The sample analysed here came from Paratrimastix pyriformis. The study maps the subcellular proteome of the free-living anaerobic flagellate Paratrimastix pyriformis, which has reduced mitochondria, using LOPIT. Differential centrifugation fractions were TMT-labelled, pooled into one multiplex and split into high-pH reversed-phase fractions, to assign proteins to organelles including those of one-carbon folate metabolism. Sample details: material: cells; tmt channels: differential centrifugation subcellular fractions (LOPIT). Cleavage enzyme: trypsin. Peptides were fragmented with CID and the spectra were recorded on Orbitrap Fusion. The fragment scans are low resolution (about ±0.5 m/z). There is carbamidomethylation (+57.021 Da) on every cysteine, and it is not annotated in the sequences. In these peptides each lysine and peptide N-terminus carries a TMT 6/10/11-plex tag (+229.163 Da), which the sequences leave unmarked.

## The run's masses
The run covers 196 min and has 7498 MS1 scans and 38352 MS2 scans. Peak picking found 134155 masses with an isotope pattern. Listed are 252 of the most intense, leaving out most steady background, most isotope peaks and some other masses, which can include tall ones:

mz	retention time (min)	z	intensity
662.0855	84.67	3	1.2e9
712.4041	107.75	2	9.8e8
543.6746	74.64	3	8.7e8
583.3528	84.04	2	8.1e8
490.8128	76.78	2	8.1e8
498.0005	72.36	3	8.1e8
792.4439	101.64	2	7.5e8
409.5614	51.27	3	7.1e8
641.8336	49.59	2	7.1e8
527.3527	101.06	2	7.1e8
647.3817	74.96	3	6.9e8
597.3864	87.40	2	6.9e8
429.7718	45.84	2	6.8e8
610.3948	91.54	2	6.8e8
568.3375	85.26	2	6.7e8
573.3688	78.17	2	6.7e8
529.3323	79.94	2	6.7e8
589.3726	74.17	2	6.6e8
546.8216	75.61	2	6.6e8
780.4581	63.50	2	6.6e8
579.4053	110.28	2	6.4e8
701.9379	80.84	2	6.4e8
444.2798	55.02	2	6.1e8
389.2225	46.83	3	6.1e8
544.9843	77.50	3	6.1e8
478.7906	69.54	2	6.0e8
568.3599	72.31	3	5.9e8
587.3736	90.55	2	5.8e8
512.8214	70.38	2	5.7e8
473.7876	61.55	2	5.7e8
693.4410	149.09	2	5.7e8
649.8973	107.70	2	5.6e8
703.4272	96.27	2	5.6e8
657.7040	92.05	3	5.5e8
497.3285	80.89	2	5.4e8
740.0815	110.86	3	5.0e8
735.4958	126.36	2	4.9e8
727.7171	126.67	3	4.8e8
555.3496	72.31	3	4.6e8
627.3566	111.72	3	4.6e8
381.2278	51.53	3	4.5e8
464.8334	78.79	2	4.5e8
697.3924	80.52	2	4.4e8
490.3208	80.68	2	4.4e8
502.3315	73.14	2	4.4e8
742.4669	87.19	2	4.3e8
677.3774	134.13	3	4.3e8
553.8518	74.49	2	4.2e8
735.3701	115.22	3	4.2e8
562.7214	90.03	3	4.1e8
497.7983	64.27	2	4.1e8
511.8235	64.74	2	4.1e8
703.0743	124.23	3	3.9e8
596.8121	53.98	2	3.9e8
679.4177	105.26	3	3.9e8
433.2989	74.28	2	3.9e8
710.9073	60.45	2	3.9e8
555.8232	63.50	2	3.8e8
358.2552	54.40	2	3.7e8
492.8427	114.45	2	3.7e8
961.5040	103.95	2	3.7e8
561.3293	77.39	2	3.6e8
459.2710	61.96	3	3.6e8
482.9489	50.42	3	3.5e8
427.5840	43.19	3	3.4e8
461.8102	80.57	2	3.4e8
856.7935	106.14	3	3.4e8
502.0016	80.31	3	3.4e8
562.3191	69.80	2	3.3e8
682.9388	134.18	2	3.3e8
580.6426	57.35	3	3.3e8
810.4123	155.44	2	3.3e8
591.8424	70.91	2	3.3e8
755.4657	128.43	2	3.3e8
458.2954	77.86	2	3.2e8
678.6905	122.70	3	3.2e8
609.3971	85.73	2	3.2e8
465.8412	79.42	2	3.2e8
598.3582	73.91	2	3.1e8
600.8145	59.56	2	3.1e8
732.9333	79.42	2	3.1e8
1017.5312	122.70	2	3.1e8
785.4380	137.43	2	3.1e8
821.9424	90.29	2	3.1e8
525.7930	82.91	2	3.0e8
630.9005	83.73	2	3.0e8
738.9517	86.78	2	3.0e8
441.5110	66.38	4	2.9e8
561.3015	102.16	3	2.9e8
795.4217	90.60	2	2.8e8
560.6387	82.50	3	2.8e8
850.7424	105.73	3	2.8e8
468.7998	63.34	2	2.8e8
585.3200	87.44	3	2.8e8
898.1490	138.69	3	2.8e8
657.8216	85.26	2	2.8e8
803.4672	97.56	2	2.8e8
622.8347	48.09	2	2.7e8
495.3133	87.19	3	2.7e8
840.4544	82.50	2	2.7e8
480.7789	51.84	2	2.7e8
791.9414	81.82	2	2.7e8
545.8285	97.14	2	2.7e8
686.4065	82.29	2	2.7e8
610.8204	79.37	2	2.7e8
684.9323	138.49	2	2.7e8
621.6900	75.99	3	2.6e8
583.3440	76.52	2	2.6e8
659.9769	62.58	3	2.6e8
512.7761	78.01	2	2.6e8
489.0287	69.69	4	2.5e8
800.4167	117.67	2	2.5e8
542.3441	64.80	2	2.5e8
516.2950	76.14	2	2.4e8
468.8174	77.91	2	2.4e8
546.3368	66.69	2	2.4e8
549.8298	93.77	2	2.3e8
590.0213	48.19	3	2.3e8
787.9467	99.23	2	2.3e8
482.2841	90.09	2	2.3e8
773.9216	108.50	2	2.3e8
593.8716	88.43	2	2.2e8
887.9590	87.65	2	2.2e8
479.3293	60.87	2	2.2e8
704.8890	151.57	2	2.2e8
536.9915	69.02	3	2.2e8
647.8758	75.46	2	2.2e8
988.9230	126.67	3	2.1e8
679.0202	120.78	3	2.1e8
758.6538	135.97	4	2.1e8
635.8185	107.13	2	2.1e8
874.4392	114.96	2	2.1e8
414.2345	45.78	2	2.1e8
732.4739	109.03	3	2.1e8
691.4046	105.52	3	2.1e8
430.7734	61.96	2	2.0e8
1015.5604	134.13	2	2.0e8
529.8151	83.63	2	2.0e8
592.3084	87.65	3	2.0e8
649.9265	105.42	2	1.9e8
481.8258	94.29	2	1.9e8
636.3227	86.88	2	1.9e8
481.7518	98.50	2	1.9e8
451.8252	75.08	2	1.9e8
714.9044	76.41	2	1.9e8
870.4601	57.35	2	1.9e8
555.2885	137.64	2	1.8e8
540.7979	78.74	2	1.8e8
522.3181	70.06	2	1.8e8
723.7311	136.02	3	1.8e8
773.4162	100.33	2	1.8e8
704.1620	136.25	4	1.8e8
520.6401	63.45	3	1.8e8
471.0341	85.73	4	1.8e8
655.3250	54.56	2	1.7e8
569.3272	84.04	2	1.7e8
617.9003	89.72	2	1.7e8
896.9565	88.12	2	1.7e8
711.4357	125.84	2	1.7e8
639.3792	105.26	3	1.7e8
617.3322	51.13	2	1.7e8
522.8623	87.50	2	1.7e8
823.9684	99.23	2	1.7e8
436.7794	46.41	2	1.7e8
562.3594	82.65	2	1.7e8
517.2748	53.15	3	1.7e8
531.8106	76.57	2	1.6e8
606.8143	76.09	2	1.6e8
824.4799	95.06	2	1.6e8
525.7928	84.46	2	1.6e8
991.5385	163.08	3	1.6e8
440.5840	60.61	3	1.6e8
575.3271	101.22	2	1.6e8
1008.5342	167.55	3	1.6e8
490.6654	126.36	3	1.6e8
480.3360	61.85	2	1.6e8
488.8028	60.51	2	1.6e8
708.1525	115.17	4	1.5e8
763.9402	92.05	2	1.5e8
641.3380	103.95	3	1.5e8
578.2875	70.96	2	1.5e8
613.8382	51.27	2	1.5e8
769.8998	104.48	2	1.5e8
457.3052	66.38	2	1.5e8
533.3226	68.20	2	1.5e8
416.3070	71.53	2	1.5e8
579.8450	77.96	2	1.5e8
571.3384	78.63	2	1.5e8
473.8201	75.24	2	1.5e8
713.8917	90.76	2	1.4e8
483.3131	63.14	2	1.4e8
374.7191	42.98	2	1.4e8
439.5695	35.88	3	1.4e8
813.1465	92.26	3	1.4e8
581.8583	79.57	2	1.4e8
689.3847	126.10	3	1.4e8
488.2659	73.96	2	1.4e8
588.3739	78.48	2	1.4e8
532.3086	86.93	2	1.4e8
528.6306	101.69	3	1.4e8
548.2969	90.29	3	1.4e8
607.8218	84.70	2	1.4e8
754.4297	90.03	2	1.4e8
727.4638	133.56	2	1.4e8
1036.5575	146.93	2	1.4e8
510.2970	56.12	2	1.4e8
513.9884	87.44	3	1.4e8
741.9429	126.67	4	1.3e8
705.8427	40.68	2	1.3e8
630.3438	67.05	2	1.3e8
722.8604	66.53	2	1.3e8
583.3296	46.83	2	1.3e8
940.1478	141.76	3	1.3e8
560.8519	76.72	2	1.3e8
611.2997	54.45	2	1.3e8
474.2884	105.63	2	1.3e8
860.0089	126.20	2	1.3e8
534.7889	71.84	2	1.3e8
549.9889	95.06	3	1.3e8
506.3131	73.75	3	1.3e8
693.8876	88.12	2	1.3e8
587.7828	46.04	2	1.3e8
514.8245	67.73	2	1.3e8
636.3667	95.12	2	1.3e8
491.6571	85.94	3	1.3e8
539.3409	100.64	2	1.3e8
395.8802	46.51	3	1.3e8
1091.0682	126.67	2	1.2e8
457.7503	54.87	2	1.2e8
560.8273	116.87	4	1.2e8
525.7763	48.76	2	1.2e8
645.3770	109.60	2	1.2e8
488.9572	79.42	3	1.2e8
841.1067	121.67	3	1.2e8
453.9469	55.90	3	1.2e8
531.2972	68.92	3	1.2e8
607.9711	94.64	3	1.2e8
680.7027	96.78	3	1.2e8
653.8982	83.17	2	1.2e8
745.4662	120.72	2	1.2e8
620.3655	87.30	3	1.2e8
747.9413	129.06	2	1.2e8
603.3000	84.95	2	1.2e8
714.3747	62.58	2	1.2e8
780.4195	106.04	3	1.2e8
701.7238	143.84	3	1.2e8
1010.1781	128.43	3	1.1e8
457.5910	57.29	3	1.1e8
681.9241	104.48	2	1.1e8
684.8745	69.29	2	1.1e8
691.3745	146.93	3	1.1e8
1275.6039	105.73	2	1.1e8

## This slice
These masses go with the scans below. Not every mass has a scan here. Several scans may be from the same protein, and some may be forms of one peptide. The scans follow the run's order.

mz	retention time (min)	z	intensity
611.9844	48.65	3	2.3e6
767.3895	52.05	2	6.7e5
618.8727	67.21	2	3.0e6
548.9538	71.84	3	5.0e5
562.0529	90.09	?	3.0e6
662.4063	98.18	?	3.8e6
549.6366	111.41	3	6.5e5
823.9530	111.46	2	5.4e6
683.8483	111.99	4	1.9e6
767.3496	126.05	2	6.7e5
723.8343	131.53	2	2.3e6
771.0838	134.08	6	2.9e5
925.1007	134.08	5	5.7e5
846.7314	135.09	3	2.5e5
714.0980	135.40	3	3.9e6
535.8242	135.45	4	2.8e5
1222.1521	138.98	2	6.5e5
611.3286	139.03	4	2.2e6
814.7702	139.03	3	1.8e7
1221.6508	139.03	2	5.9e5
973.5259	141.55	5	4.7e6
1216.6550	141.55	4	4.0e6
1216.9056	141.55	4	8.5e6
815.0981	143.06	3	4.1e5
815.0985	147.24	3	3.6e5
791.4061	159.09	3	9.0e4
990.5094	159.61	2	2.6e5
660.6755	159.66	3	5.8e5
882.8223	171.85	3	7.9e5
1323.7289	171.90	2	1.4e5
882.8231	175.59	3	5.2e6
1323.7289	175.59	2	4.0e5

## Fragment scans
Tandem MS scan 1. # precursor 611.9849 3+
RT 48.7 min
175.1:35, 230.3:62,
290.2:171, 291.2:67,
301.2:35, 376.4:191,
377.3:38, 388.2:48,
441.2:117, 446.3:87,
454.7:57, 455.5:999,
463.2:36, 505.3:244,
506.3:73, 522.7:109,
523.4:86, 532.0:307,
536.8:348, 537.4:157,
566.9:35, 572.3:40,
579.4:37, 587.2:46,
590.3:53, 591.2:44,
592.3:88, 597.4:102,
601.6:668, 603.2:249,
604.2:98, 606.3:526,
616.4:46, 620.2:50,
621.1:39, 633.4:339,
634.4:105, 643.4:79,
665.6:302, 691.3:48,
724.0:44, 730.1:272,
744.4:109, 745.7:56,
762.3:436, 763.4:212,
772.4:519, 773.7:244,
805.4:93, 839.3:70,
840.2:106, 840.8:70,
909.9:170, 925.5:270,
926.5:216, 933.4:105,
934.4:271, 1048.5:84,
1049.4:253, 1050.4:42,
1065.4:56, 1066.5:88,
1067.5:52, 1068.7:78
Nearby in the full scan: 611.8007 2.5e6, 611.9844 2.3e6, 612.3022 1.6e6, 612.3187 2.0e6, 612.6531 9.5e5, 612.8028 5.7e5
Ion assignments:
376.4 → y1 +K
505.3 → y2 +E
633.4 → y3 +Q
762.3 → y4 +E
925.5 → y5 +Y
463.2 → y5²⁺
532.0 → y6²⁺ +H
724.0 → y10²⁺
388.2 → b2 +GT
572.3 → b4 +PS
643.4 → b5 +A
772.4 → b6 +E
455.5 → b7²⁺ +H
536.8 → b8²⁺ +Y
601.6 → b9²⁺ +E
665.6 → b10²⁺ +Q
730.1 → b11²⁺ +E
616.4 → y3-NH3
744.4 → y4-H2O
446.3 → b7-H2O²⁺
592.3 → b9-H2O²⁺
606.3 → prec-H2O³⁺
377.3 → y1 13C
506.3 → y2 13C
634.4 → y3 13C
763.4 → y4 13C
Top hit: GTPSAEHYEQEK
Conf.: confident, 99%

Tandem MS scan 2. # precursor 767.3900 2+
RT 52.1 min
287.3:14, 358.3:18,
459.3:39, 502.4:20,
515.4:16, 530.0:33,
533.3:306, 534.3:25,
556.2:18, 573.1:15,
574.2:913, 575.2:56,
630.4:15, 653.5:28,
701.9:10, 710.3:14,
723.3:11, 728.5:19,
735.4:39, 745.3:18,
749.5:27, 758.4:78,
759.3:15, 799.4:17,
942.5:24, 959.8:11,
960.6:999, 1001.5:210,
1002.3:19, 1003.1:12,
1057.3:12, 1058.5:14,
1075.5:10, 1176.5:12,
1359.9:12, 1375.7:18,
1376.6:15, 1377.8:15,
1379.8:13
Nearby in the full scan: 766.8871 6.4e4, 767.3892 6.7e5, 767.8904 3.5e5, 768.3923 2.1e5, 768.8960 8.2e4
Ion assignments:
533.3 → y5
735.4 → y7 +SD
960.6 → y9 +PQ
574.2 → b4
1001.5 → b8
942.5 → y9-H2O
653.5 → b5-H2O
758.4 → prec-H2O²⁺
534.3 → y5 13C
575.2 → b4 13C
1002.3 → b8 13C
Top hit: GATDPQSDGLSTR
Conf.: confident, 99%

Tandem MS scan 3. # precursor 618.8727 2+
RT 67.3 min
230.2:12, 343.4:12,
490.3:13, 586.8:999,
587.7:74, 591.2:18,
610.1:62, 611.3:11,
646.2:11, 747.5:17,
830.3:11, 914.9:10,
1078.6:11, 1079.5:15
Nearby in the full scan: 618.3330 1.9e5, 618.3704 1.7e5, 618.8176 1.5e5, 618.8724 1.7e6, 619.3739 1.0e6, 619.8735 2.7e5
Ion assignments:
610.1 → prec-H2O²⁺
Top hit: LM[Oxidation]GVTNK
Conf.: fairly confident, 90%

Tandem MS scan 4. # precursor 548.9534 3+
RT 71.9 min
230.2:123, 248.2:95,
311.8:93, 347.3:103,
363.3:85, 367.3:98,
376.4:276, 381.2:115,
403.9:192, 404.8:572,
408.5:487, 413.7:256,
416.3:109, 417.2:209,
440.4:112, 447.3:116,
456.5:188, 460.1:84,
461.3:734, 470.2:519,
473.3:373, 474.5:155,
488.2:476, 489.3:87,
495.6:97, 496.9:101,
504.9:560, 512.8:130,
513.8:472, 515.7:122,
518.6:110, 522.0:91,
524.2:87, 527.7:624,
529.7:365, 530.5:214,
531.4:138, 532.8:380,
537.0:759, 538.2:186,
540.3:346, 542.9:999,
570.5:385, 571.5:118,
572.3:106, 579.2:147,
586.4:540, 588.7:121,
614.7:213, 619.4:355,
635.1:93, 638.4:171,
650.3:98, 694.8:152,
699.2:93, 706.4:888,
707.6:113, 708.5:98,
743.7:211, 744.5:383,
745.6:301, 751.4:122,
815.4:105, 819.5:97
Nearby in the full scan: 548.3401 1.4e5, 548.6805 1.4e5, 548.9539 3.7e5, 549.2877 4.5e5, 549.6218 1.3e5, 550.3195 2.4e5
Ion assignments:
417.2 → y4
488.2 → y5 +A
619.4 → y6 +M
706.4 → y7 +S
819.5 → y8 +L
367.3 → b1 +H
363.3 → b5²⁺
413.7 → b6²⁺ +T
513.8 → b8²⁺ +LS
614.7 → b10²⁺ +MA
470.2 → b7²⁺ or y5-H2O
Top hit: HFGPGTLSMANAGR
Conf.: confident, 99%

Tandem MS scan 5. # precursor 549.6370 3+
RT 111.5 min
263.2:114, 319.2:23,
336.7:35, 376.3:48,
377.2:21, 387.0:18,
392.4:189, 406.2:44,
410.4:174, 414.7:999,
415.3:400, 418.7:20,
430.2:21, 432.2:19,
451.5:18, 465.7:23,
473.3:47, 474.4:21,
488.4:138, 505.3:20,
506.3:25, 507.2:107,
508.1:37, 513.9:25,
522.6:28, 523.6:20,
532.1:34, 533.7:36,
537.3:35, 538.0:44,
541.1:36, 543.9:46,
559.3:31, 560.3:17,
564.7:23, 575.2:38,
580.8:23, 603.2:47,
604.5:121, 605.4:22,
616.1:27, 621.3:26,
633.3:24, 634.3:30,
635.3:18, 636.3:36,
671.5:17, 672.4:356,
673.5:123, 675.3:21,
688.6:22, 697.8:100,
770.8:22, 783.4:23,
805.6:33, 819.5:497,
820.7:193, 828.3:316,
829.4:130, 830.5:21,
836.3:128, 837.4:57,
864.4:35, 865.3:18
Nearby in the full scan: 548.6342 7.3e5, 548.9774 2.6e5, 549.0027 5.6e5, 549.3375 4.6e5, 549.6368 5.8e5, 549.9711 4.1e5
Ion assignments:
603.2 → y5
828.3 → y7 +PQ
414.7 → y7²⁺
430.2 → b2 +TV
559.3 → b3 +E
819.5 → b5 +LF
410.4 → b5²⁺
488.4 → y4 or y8²⁺
672.4 → b4 or b10²⁺
820.7 → b5 13C
829.4 → y7 13C
Top hit: TVELFPQDAIER
Conf.: confident, 98%

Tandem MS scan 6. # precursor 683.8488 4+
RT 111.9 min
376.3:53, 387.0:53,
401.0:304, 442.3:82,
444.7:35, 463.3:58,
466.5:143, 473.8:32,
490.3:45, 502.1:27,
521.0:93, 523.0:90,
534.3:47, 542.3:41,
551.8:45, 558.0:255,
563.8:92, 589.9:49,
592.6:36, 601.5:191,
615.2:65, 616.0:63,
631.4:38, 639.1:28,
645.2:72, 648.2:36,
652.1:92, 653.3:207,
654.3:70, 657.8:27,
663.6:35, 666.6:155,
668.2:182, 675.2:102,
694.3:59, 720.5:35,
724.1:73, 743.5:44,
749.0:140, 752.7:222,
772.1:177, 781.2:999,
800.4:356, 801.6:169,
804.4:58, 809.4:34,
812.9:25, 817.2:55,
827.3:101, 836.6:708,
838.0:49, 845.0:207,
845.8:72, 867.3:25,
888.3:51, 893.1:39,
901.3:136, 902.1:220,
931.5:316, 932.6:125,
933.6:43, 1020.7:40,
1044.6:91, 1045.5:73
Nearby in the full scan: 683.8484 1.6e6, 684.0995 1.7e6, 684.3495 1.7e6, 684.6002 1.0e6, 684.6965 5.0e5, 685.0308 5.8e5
Ion assignments:
376.3 → y1 +K
490.3 → y3 +GG
694.3 → y5 +GM[Oxidation]
809.4 → y6 +N[Deamidated]
666.6 → y10²⁺
752.7 → y12²⁺ +GD
781.2 → y13²⁺ +G
521.0 → y13³⁺
845.0 → y14²⁺ +Q
563.8 → y14³⁺
901.3 → y15²⁺ +I
601.5 → y15³⁺
442.3 → b2 +VI
653.3 → b4 +PN
800.4 → b5 +F
401.0 → b5²⁺
931.5 → b6 +M
1044.6 → b7 +I
523.0 → b7²⁺
654.3 → b4 13C
801.6 → b5 13C
932.6 → b6 13C
1045.5 → b7 13C
Top hit: VIPNFMIQGGDFTHHN[Deamidated]GM[Oxidation]GGK
Conf.: confident, 98%

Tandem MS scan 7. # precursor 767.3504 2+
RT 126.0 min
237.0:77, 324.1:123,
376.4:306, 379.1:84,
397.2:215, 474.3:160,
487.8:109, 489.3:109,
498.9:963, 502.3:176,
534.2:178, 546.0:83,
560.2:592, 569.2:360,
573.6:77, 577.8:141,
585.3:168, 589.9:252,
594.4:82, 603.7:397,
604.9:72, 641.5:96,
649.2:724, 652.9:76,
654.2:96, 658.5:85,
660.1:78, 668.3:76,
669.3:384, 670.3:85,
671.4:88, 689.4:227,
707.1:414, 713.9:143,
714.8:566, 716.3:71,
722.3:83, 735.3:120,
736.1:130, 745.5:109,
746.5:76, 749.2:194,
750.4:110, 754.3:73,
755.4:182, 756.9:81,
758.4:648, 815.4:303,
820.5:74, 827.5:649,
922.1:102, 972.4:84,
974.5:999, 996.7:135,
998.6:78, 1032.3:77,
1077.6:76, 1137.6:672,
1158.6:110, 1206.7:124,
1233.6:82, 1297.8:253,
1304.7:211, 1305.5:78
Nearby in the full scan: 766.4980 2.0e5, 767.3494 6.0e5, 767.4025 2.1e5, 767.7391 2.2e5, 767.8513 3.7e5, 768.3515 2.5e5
Ion assignments:
237.0 → y2 +MS
397.2 → y3 +C
560.2 → y4 +Y
707.1 → y5 +F
820.5 → y6 +L
1032.3 → y8 +PD
502.3 → b3 +GQS
827.5 → b6 +PDL
974.5 → b7 +F
1137.6 → b8 +Y
1297.8 → b9 +C
379.1 → y3-H2O
689.4 → y5-H2O
474.3 → a3
758.4 → prec-H2O²⁺
Top hit: GQSPDLFYCMS
Conf.: confident, 99%

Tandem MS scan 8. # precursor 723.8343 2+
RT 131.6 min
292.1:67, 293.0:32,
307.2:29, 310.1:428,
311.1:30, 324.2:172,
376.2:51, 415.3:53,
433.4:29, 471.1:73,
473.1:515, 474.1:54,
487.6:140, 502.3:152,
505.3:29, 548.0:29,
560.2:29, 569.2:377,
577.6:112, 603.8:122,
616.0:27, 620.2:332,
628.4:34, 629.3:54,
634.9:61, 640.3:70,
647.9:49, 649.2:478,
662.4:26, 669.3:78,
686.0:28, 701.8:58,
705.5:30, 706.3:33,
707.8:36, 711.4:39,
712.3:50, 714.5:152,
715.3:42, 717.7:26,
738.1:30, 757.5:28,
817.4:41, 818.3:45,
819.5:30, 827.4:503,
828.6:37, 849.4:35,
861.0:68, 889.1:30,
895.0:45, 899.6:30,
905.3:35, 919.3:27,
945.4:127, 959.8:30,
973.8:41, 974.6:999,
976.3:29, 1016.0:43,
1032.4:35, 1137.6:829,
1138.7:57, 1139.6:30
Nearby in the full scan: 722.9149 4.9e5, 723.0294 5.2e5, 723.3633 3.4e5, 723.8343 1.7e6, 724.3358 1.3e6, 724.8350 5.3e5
Compared with scan 7, the neutral mass is about 87.03 Da lighter. The peaks in common include scan 7's b3, b6, b7 and b8. Moved by the same mass: scan 7's y3 to 310.1 (y2 here), y4 to 473.1 (y3 here), y5 to 620.2 (y4 here), y8 to 945.4 (y7 here).
Ion assignments:
310.1 → y2 +CM
473.1 → y3 +Y
620.2 → y4 +F
945.4 → y7 +PDL
1032.4 → y8 +S
415.3 → b2 +GQ
502.3 → b3 +S
714.5 → b5 +PD
827.4 → b6 +L
974.6 → b7 +F
1137.6 → b8 +Y
292.1 → y2-H2O
474.1 → y3 13C
828.6 → b6 13C
1138.7 → b8 13C
Top hit: GQSPDLFYCM
Conf.: confident, 99%

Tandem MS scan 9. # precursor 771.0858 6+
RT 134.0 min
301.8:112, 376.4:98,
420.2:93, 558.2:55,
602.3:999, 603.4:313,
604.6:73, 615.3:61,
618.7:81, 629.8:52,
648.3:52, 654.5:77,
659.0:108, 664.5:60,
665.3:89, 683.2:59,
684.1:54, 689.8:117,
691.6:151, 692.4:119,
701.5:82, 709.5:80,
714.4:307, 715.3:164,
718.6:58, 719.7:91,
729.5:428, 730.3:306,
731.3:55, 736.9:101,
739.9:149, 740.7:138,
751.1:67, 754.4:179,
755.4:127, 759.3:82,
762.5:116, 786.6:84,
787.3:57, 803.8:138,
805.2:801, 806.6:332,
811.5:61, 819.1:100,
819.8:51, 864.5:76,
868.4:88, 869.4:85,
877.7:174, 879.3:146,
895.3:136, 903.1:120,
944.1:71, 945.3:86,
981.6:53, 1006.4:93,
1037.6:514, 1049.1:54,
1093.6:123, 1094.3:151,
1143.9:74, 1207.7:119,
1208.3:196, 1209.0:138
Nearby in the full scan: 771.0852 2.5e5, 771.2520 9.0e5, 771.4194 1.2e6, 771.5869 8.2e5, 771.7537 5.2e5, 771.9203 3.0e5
Ion assignments:
376.4 → y1 +K
602.3 → y3 +PE
301.8 → y3²⁺
701.5 → y4 +V
691.6 → y11²⁺
739.9 → y12²⁺ +P
895.3 → y16²⁺
615.3 → b7²⁺
714.4 → b9²⁺ +VV
806.6 → b11²⁺ +IA
944.1 → b13²⁺ +DC
1093.6 → b16²⁺ +GEL
1207.7 → b18²⁺ +VE
868.4 → b4-H2O
603.4 → y3 13C
Top hit: SDKPVEDVVIADCGELVEPPPQPAAAPVNPVAAEVPEK
Conf.: fairly confident, 90%

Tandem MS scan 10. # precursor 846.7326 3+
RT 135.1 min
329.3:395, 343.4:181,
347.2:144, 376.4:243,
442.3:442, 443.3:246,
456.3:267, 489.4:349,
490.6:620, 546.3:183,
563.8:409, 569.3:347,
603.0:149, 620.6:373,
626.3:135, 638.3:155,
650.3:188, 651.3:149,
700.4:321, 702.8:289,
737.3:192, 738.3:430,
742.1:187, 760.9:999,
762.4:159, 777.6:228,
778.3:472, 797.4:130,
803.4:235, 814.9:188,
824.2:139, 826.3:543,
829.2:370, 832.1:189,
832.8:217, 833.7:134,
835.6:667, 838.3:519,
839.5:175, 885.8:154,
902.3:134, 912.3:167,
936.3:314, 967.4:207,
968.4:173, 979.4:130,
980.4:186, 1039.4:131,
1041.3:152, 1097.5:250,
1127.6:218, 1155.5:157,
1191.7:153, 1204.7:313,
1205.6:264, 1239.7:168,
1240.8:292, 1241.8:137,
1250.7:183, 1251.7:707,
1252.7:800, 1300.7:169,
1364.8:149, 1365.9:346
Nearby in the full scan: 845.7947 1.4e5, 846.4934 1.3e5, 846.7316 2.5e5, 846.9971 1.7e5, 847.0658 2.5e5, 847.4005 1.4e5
Ion assignments:
347.2 → y3 +DGR
650.3 → y5 +W[Trp->Kynurenin]L
737.3 → y6 +S
838.3 → y7 +T
967.4 → y8 +E
1097.5 → y19²⁺
979.4 → b7
1239.7 → b9 +FI
700.4 → b10²⁺ +C
742.1 → b11-H2O²⁺
777.6 → b12-H2O²⁺
839.5 → y7 13C
Top hit: DTNGSQFFICTAETSW[Trp->Kynurenin]LDGR
Conf.: tentative, 40%

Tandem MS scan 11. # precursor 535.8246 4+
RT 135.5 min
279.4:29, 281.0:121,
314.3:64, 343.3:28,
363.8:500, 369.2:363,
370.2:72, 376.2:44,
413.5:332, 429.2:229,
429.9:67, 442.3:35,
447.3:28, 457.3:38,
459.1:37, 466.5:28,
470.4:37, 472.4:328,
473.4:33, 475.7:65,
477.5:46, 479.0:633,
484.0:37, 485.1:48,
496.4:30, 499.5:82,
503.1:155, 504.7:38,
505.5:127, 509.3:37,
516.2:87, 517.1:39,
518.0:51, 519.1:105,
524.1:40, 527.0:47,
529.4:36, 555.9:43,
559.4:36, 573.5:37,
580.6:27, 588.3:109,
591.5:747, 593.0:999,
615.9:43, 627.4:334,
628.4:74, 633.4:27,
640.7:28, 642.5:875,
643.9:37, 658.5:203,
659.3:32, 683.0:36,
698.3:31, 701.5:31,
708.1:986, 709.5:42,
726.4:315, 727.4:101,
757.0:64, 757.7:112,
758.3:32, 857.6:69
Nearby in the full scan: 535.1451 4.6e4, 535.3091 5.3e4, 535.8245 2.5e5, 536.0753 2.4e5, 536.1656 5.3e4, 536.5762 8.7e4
Ion assignments:
369.2 → y3 +PPR
413.5 → y5²⁺ +VK
642.5 → y9²⁺
472.4 → y10³⁺ +M
757.7 → y11²⁺ +V
505.5 → y11³⁺
343.3 → b1 +L
442.3 → b2 +V
627.4 → b4 +GQ
857.6 → b6 +VM
479.0 → b7²⁺ +V
658.5 → b10²⁺ +DLM
363.8 → y4²⁺ or b5²⁺
499.5 → b3 or y11-H2O³⁺
593.0 → y8²⁺ or b9²⁺
708.1 → y10²⁺ or b11²⁺
726.4 → y4 or b5
370.2 → y3 13C
628.4 → b4 13C
Top hit: LVGQVMVDLMVKPPR
Conf.: confident, 99%

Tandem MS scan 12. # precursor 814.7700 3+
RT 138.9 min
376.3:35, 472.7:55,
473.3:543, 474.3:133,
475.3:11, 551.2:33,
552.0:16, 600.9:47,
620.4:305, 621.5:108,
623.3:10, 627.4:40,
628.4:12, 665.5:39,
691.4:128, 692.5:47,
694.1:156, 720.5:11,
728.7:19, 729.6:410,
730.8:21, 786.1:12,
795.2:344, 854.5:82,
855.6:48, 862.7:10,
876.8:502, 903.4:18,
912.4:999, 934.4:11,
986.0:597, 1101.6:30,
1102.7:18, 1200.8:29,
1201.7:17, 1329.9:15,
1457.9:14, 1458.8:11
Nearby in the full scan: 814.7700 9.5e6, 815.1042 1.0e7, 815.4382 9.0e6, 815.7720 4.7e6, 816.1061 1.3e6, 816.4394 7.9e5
Ion assignments:
376.3 → y1 +K
473.3 → y2 +P
620.4 → y3 +F
691.4 → y4 +A
854.5 → y5 +Y
627.4 → b4
1101.6 → b8
551.2 → b8²⁺
1200.8 → b9 +V
600.9 → b9²⁺
665.5 → b10²⁺ +E
694.1 → b11²⁺ +G
1457.9 → b12 +A
729.6 → b12²⁺
795.2 → b13²⁺ +M
876.8 → b14²⁺ +Y
912.4 → b15²⁺ +A
986.0 → b16²⁺ +F
474.3 → y2 13C
621.5 → y3 13C
628.4 → b4 13C
692.5 → y4 13C
855.6 → y5 13C
1102.7 → b8 13C
1201.7 → b9 13C
1458.8 → b12 13C
Top hit: LQGVSCQVVEGAMYAFPK
Conf.: confident, 99%

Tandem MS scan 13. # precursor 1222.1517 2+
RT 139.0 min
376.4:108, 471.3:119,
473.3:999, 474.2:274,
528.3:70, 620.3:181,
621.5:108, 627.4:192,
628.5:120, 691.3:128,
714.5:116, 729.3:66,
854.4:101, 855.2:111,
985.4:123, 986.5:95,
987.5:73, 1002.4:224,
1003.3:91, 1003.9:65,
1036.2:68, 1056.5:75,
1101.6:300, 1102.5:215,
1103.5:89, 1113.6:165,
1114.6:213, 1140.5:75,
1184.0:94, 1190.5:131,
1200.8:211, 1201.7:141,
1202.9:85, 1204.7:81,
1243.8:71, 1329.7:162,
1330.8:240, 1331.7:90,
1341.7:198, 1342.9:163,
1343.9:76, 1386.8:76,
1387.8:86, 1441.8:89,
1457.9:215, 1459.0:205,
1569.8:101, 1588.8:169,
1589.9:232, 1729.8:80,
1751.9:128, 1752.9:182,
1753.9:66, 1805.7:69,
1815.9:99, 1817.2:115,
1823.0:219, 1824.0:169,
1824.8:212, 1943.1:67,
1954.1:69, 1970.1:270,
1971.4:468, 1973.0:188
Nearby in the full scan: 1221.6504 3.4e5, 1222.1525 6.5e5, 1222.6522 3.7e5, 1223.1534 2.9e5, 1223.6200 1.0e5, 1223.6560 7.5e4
Ion assignments:
376.4 → y1 +K
473.3 → y2 +P
620.3 → y3 +F
691.3 → y4 +A
854.4 → y5 +Y
1056.5 → y7 +AM
1113.6 → y8 +G
1341.7 → y10 +VE
1815.9 → y14
471.3 → b2 +LQ
528.3 → b3 +G
627.4 → b4 +V
714.5 → b5 +S
1002.4 → b7 +CQ
1101.6 → b8 +V
1200.8 → b9 +V
1329.7 → b10 +E
1386.8 → b11 +G
1457.9 → b12 +A
1588.8 → b13 +M
1751.9 → b14 +Y
1823.0 → b15 +A
1970.1 → b16 +F
1954.1 → y16-H2O
1805.7 → b15-NH3
985.4 → y6 or b7-NH3
474.2 → y2 13C
1003.3 → b7 13C
1102.5 → b8 13C
1201.7 → b9 13C
1342.9 → y10 13C
1459.0 → b12 13C
1824.0 → b15 13C
Top hit: LQGVSCQVVEGAMYAFPK at M+1
Conf.: confident, 99%

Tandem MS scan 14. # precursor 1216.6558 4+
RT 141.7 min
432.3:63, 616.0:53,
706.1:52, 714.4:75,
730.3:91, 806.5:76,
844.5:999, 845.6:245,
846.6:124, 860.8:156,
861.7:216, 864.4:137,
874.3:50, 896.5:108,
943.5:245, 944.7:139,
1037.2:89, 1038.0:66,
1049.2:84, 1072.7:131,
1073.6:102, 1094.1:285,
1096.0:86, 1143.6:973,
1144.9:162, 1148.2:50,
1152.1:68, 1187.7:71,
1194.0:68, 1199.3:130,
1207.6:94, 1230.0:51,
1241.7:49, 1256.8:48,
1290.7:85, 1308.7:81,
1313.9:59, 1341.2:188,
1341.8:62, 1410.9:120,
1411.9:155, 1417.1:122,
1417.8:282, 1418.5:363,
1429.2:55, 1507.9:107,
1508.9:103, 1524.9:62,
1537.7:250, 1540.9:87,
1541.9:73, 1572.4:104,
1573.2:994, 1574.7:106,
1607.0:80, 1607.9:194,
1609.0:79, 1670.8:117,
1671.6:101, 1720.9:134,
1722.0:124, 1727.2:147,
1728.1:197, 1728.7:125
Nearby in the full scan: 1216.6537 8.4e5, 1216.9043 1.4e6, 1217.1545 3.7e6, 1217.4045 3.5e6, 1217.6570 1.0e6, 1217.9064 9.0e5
Compared with scan 9, the neutral mass is about 242.12 Da heavier. Recurring here: that scan's b9²⁺, b11²⁺ and b18²⁺. Moved by the same mass: that scan's y3 to 844.5 (y5 here), y4 to 943.5 (y6 here).
Ion assignments:
844.5 → y5
943.5 → y6 +V
1072.7 → y7 +E
1143.6 → y8 +A
1313.9 → y10 +VA
1410.9 → y11 +P
706.1 → y11²⁺
1524.9 → y12 +N
1720.9 → y14 +PV
896.5 → y15²⁺ +A
432.3 → b2 +SD
714.4 → b9²⁺
1540.9 → b10 +I
806.5 → b11²⁺ +A
1037.2 → b15²⁺
1207.6 → b18²⁺ +LVE
1417.1 → b22²⁺
1572.4 → b26²⁺
1670.8 → b28²⁺ +PV
730.3 → y4-NH3
1607.0 → y13-NH3
845.6 → y5 13C
944.7 → y6 13C
1073.6 → y7 13C
1541.9 → b10 13C
1722.0 → y14 13C
Top hit: SDKPVEDVVIADCGELVEPPPQPAAAPVNPVAAEVPEKEL
Conf.: fairly confident, 90%

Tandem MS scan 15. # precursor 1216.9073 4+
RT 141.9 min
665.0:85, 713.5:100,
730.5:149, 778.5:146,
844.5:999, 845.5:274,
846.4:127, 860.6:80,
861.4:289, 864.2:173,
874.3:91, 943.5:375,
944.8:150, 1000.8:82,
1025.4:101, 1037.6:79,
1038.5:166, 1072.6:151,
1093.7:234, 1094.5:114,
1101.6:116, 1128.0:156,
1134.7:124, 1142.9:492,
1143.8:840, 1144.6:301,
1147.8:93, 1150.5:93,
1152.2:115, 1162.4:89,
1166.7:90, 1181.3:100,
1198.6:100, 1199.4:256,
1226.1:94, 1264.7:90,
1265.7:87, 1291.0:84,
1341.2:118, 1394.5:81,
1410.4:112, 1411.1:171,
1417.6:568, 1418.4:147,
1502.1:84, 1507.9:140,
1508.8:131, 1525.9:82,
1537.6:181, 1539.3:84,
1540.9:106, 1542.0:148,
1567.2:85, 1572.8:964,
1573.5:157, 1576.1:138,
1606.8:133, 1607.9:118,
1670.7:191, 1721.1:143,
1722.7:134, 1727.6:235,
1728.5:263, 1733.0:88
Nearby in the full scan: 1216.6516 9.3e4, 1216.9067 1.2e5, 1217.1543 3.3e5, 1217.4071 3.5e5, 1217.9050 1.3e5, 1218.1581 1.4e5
Ion assignments:
844.5 → y5
943.5 → y6 +V
1072.6 → y7 +E
1143.8 → y8 +A
1721.1 → y14
1226.1 → y22²⁺
665.0 → b8²⁺
1540.9 → b10 +VI
864.2 → b12²⁺ +AD
1093.7 → b16²⁺
1142.9 → b17²⁺ +V
1417.6 → b22²⁺
1572.8 → b26²⁺
1670.7 → b28²⁺ +PV
1727.6 → b29²⁺ +N
730.5 → y4-NH3
1507.9 → y12-NH3
845.5 → y5 13C
1144.6 → y8 13C
1508.8 → y12-NH3 13C
Top hit: SDKPVEDVVIADCGELVEPPPQPAAAPVNPVAAEVPEKEL at M+1
Conf.: leaning, 75%
Not ruled out: SDKPVEDVVIADCGELVEPPPQPAAAPVN[Deamidated]PVAAEVPEKEL, doubtful, 10%

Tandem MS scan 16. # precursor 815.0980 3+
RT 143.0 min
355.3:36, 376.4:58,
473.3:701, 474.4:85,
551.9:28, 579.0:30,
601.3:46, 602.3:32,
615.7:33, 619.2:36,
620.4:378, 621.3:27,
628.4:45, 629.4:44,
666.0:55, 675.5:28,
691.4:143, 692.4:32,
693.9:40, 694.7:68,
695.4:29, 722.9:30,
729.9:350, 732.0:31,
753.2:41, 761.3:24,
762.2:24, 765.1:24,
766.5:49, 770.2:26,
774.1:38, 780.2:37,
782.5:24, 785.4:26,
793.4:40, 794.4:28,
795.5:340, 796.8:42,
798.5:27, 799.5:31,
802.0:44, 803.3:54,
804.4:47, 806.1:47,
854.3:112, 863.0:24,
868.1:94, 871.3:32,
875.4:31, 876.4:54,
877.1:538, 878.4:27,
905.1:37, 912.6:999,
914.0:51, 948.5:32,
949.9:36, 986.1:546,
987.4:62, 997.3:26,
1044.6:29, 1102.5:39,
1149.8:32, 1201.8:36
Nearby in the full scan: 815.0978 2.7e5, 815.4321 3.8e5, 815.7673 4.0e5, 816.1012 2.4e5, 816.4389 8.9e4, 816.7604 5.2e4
Ion assignments:
473.3 → y2 +PK
620.4 → y3 +F
691.4 → y4 +A
854.3 → y5 +Y
785.4 → y12²⁺
1102.5 → b8
601.3 → b9²⁺ +V
729.9 → b12²⁺ +EGA
795.5 → b13²⁺ +M
877.1 → b14²⁺ +Y
912.6 → b15²⁺ +A
986.1 → b16²⁺ +F
868.1 → b14-H2O²⁺
474.4 → y2 13C
621.3 → y3 13C
692.4 → y4 13C
Top hit: LQGVSCQ[Deamidated]VVEGAMYAFPK
Conf.: doubtful, 35%
Not ruled out: LQ[Deamidated]GVSCQVVEGAMYAFPK, doubtful, 30%

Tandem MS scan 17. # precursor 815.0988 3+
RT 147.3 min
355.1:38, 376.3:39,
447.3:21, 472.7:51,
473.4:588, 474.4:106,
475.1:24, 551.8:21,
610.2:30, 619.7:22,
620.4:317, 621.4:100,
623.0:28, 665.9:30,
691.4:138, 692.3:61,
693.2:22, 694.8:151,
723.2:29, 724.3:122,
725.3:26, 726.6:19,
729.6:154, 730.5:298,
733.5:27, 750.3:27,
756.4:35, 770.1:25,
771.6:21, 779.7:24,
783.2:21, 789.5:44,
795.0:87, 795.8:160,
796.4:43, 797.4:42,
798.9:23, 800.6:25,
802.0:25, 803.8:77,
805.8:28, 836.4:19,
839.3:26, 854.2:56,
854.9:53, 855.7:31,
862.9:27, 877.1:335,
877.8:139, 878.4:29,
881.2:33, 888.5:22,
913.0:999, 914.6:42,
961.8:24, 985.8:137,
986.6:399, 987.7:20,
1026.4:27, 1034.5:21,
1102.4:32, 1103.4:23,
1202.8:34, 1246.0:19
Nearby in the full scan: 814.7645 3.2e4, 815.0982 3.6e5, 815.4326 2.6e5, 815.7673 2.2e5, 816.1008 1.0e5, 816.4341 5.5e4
Compared with scan 12, this peptide measures about 0.99 Da heavier. Recurring here: scan 12's b10²⁺, b12²⁺, b14²⁺, y1, y2, y3 and y4.
Ion assignments:
376.3 → y1 +K
473.4 → y2 +P
620.4 → y3 +F
691.4 → y4 +A
665.9 → b10²⁺
694.8 → b11²⁺ +G
729.6 → b12²⁺ +A
795.8 → b13²⁺ +M
877.1 → b14²⁺ +Y
1034.5 → b17²⁺ +AFP
474.4 → y2 13C
621.4 → y3 13C
692.3 → y4 13C
Top hit: LQ[Deamidated]GVSCQVVEGAMYAFPK
Conf.: leaning, 70%
Not ruled out: LQGVSCQ[Deamidated]VVEGAMYAFPK, doubtful, 25%

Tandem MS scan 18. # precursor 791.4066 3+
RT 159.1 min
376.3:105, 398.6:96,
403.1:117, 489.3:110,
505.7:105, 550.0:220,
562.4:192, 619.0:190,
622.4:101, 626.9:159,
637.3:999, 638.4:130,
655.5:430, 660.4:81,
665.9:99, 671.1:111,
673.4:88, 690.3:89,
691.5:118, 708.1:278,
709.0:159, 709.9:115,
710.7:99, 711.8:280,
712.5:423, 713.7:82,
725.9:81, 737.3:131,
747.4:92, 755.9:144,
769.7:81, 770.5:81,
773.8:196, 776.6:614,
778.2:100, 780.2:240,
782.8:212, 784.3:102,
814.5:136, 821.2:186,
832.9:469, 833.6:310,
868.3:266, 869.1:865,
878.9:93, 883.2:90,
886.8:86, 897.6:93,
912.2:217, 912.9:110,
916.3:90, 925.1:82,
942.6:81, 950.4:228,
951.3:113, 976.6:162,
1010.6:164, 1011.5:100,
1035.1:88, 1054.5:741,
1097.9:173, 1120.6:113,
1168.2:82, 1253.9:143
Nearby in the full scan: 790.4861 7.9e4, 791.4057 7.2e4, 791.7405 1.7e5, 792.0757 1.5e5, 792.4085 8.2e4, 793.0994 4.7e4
Ion assignments:
403.1 → y3 +HSC
550.0 → y4 +F
637.3 → y5 +S
708.1 → y6 +A
821.2 → y7 +L
950.4 → y8 +E
1120.6 → y10 +GL
784.3 → b5
1010.6 → b7 +PE
626.9 → b9²⁺ +LE
655.5 → b10²⁺ +G
711.8 → b11²⁺ +L
776.6 → b12²⁺ +E
832.9 → b13²⁺ +L
912.2 → b15²⁺ +AS
1054.5 → b17²⁺ +FH
1097.9 → b18²⁺ +S
976.6 → b16-H2O²⁺
638.4 → y5 13C
709.0 → y6 13C
951.3 → y8 13C
1011.5 → b7 13C
Top hit: VLLDNPELEGLELASFHSC
Conf.: confident, 99%

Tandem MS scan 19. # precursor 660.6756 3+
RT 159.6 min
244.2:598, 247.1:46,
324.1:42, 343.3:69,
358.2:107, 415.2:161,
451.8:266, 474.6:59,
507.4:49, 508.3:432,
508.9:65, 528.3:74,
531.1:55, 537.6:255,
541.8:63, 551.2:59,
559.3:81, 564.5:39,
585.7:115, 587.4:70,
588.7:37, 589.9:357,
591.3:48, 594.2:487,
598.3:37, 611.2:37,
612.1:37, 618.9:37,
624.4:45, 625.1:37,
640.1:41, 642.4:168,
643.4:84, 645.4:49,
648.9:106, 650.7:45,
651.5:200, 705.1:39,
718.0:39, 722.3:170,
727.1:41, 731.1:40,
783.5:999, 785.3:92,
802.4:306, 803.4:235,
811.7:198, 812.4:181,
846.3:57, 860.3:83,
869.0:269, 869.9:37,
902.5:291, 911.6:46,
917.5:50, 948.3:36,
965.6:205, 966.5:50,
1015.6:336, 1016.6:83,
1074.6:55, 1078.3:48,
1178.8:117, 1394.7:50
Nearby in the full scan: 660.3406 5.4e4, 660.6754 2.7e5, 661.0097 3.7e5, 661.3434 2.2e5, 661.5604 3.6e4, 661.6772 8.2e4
Ion assignments:
244.2 → y2 +PQ
358.2 → y3 +N
415.2 → y4 +G
528.3 → y5 +I
642.4 → y6 +N
802.4 → y7 +C
965.6 → y8 +Y
343.3 → b1 +L
587.4 → b3 +PF
902.5 → b6 +SEV
451.8 → b6²⁺
1015.6 → b7 +I
508.3 → b7²⁺
1178.8 → b8 +Y
589.9 → b8²⁺
727.1 → b10²⁺ +CN
783.5 → b11²⁺ +I
811.7 → b12²⁺ +G
869.0 → b13²⁺ +N
917.5 → b14²⁺ +P
624.4 → y6-H2O
718.0 → b10-H2O²⁺
559.3 → a3
785.3 → y7-NH3 or b5-H2O
643.4 → y6 13C
966.5 → y8 13C
1016.6 → b7 13C
Top hit: LPFSEVIYCNIGNPQ
Conf.: confident, 99%

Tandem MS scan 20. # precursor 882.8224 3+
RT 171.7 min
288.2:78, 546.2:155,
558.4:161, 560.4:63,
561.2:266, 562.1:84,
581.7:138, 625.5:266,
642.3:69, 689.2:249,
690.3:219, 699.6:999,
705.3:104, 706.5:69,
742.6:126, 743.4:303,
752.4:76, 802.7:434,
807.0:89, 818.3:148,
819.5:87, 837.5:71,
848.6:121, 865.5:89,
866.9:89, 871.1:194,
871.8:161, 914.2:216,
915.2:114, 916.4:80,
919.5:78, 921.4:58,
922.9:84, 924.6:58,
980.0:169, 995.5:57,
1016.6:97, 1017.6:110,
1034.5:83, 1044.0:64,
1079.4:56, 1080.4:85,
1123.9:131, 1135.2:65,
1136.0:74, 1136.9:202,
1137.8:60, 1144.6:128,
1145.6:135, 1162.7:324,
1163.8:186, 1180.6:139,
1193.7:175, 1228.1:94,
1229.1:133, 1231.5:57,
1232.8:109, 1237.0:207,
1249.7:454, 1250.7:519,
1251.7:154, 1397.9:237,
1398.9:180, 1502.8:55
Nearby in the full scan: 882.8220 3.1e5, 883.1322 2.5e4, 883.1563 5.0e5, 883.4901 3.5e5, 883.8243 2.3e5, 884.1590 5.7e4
Ion assignments:
288.2 → y2 +IR
561.2 → y4 +CL
689.2 → y5 +Q
802.7 → y6 +L
1016.6 → y8 +TI
1144.6 → y9 +Q
1397.9 → y12 +PGV
699.6 → y12²⁺
743.4 → y13²⁺ +S
558.4 → b3 +NTI
705.3 → b4 +F
919.5 → b6 +LT
1034.5 → b7 +N[Deamidated]
1162.7 → b9 +GA
1249.7 → b10 +S
625.5 → b10²⁺
1502.8 → b13 +PGV
752.4 → b13²⁺
866.9 → b15²⁺ +QT
922.9 → b16²⁺ +I
980.0 → b17²⁺ +L
1044.0 → b18²⁺ +Q
1123.9 → b19²⁺ +C
1180.6 → b20²⁺ +L
1237.0 → b21²⁺ +I
1017.6 → b7-NH3
1145.6 → b9-NH3
914.2 → b16-H2O²⁺
807.0 → y15²⁺ or b14-H2O²⁺
562.1 → y4 13C
1163.8 → b9 13C
1398.9 → y12 13C
Top hit: NTIFLTN[Deamidated]GASPGVQTILQCLIR
Conf.: fairly confident, 95%

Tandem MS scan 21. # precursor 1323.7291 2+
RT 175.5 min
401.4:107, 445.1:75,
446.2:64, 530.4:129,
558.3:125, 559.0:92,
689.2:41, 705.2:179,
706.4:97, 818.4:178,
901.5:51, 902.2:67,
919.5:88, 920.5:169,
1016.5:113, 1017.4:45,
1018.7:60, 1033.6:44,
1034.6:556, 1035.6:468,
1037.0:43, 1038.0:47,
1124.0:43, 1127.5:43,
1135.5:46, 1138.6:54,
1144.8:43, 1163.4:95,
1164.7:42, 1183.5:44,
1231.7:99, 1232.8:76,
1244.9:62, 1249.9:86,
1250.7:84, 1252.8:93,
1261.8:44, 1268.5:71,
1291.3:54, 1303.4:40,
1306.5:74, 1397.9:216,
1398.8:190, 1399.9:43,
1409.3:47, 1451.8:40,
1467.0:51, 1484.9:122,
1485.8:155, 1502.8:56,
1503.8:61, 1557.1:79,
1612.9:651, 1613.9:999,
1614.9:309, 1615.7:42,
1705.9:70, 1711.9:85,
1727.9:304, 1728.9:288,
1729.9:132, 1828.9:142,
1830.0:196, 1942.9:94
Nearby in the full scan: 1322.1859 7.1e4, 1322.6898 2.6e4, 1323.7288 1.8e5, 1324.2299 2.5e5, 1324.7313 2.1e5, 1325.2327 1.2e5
Same neutral mass as scan 20, at another charge, but 4 min later. Recurring here: that scan's b3, b4, b6, b7, b10, b13, y5 and y12.
Ion assignments:
401.4 → y3 +LIR
689.2 → y5 +QC
1397.9 → y12
1484.9 → y13 +S
1612.9 → y15 +GA
1727.9 → y16 +N[Deamidated]
1828.9 → y17 +T
445.1 → b2 +NT
558.3 → b3 +I
705.2 → b4 +F
818.4 → b5 +L
919.5 → b6 +T
1034.6 → b7 +N[Deamidated]
1249.9 → b10 +GAS
1502.8 → b13 +PGV
1127.5 → y9-NH3
901.5 → b6-H2O
1231.7 → b10-H2O
1485.8 → b13-NH3
1613.9 → b14-NH3
530.4 → a3
1016.5 → y8 or b7-H2O
706.4 → b4 13C
1398.8 → y12 13C
1503.8 → b13 13C
1614.9 → b14-NH3 13C
1728.9 → y16 13C
1830.0 → y17 13C
Top hit: NTIFLTN[Deamidated]GASPGVQTILQCLIR
Conf.: confident, 99%

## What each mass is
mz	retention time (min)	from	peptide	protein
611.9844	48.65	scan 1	GTPSAEHYEQEK	Alanine transaminase (A0ABQ8UMD4)
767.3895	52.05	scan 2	GATDPQSDGLSTR	TmcB/TmcC TPR repeats domain-containing protein (A0ABQ8U8C6)
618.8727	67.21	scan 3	LM[Oxidation]GVTNK	Peptidyl-prolyl cis-trans isomerase (A0ABQ8US09)
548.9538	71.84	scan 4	HFGPGTLSMANAGR	Peptidyl-prolyl cis-trans isomerase (A0ABQ8US09)
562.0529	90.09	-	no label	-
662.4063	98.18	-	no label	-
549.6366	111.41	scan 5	TVELFPQDAIER	Alanine transaminase (A0ABQ8UMD4)
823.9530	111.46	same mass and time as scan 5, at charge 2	TVELFPQDAIER	Alanine transaminase (A0ABQ8UMD4)
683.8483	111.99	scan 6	VIPNFMIQGGDFTHHN[Deamidated]GM[Oxidation]GGK	Peptidyl-prolyl cis-trans isomerase (A0ABQ8US09)
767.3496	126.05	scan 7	GQSPDLFYCMS	Alanine transaminase (A0ABQ8UMD4)
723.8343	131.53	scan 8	GQSPDLFYCM	Alanine transaminase (A0ABQ8UMD4)
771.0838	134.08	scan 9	SDKPVEDVVIADCGELVEPPPQPAAAPVNPVAAEVPEK	Peptidyl-prolyl cis-trans isomerase (A0ABQ8US09)
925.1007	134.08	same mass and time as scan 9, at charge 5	SDKPVEDVVIADCGELVEPPPQPAAAPVNPVAAEVPEK	Peptidyl-prolyl cis-trans isomerase (A0ABQ8US09)
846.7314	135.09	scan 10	DTNGSQFFICTAETSW[Trp->Kynurenin]LDGR (only a guess)	Peptidyl-prolyl cis-trans isomerase (A0ABQ8US09), if the peptide is right
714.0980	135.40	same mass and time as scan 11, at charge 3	LVGQVMVDLMVKPPR	Alanine transaminase (A0ABQ8UMD4)
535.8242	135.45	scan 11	LVGQVMVDLMVKPPR	Alanine transaminase (A0ABQ8UMD4)
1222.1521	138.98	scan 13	LQGVSCQVVEGAMYAFPK at M+1	Alanine transaminase (A0ABQ8UMD4)
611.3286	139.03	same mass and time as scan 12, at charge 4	LQGVSCQVVEGAMYAFPK	Alanine transaminase (A0ABQ8UMD4)
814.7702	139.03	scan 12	LQGVSCQVVEGAMYAFPK	Alanine transaminase (A0ABQ8UMD4)
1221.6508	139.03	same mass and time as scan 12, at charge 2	LQGVSCQVVEGAMYAFPK	Alanine transaminase (A0ABQ8UMD4)
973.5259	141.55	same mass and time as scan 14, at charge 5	SDKPVEDVVIADCGELVEPPPQPAAAPVNPVAAEVPEKEL	Peptidyl-prolyl cis-trans isomerase (A0ABQ8US09)
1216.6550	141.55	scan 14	SDKPVEDVVIADCGELVEPPPQPAAAPVNPVAAEVPEKEL	Peptidyl-prolyl cis-trans isomerase (A0ABQ8US09)
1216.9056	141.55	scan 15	SDKPVEDVVIADCGELVEPPPQPAAAPVNPVAAEVPEKEL at M+1 (uncertain)	Peptidyl-prolyl cis-trans isomerase (A0ABQ8US09)
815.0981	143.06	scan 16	LQGVSCQ[Deamidated]VVEGAMYAFPK (only a guess)	Alanine transaminase (A0ABQ8UMD4), if the peptide is right
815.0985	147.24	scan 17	LQ[Deamidated]GVSCQVVEGAMYAFPK (site uncertain)	Alanine transaminase (A0ABQ8UMD4)
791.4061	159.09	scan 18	VLLDNPELEGLELASFHSC	Alanine transaminase (A0ABQ8UMD4)
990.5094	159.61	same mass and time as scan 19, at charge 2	LPFSEVIYCNIGNPQ	Alanine transaminase (A0ABQ8UMD4)
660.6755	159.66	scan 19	LPFSEVIYCNIGNPQ	Alanine transaminase (A0ABQ8UMD4)
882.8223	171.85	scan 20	NTIFLTN[Deamidated]GASPGVQTILQCLIR	Alanine transaminase (A0ABQ8UMD4)
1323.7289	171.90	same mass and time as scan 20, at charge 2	NTIFLTN[Deamidated]GASPGVQTILQCLIR	Alanine transaminase (A0ABQ8UMD4)
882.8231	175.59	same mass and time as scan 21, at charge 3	NTIFLTN[Deamidated]GASPGVQTILQCLIR	Alanine transaminase (A0ABQ8UMD4)
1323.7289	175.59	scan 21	NTIFLTN[Deamidated]GASPGVQTILQCLIR	Alanine transaminase (A0ABQ8UMD4)

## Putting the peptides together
- Scans 1, 5, 7, 8, 11, 12, 13, 17, 18, 19, 20 and 21: 9 peptides of Alanine transaminase (PAPYR_3344, A0ABQ8UMD4). These scans cover residues 44-58, 86-97, 140-161, 278-296, 336-362, 383-400 and 415-425 of its 479 residues. Scan 16 may belong here too.
- Scans 3, 4, 6, 9, 14 and 15: 5 peptides of Peptidyl-prolyl cis-trans isomerase (PAPYR_2271, A0ABQ8US09). These scans cover residues 44-50, 101-121, 137-150 and 194-233 of its 233 residues. Scan 10 may belong here too.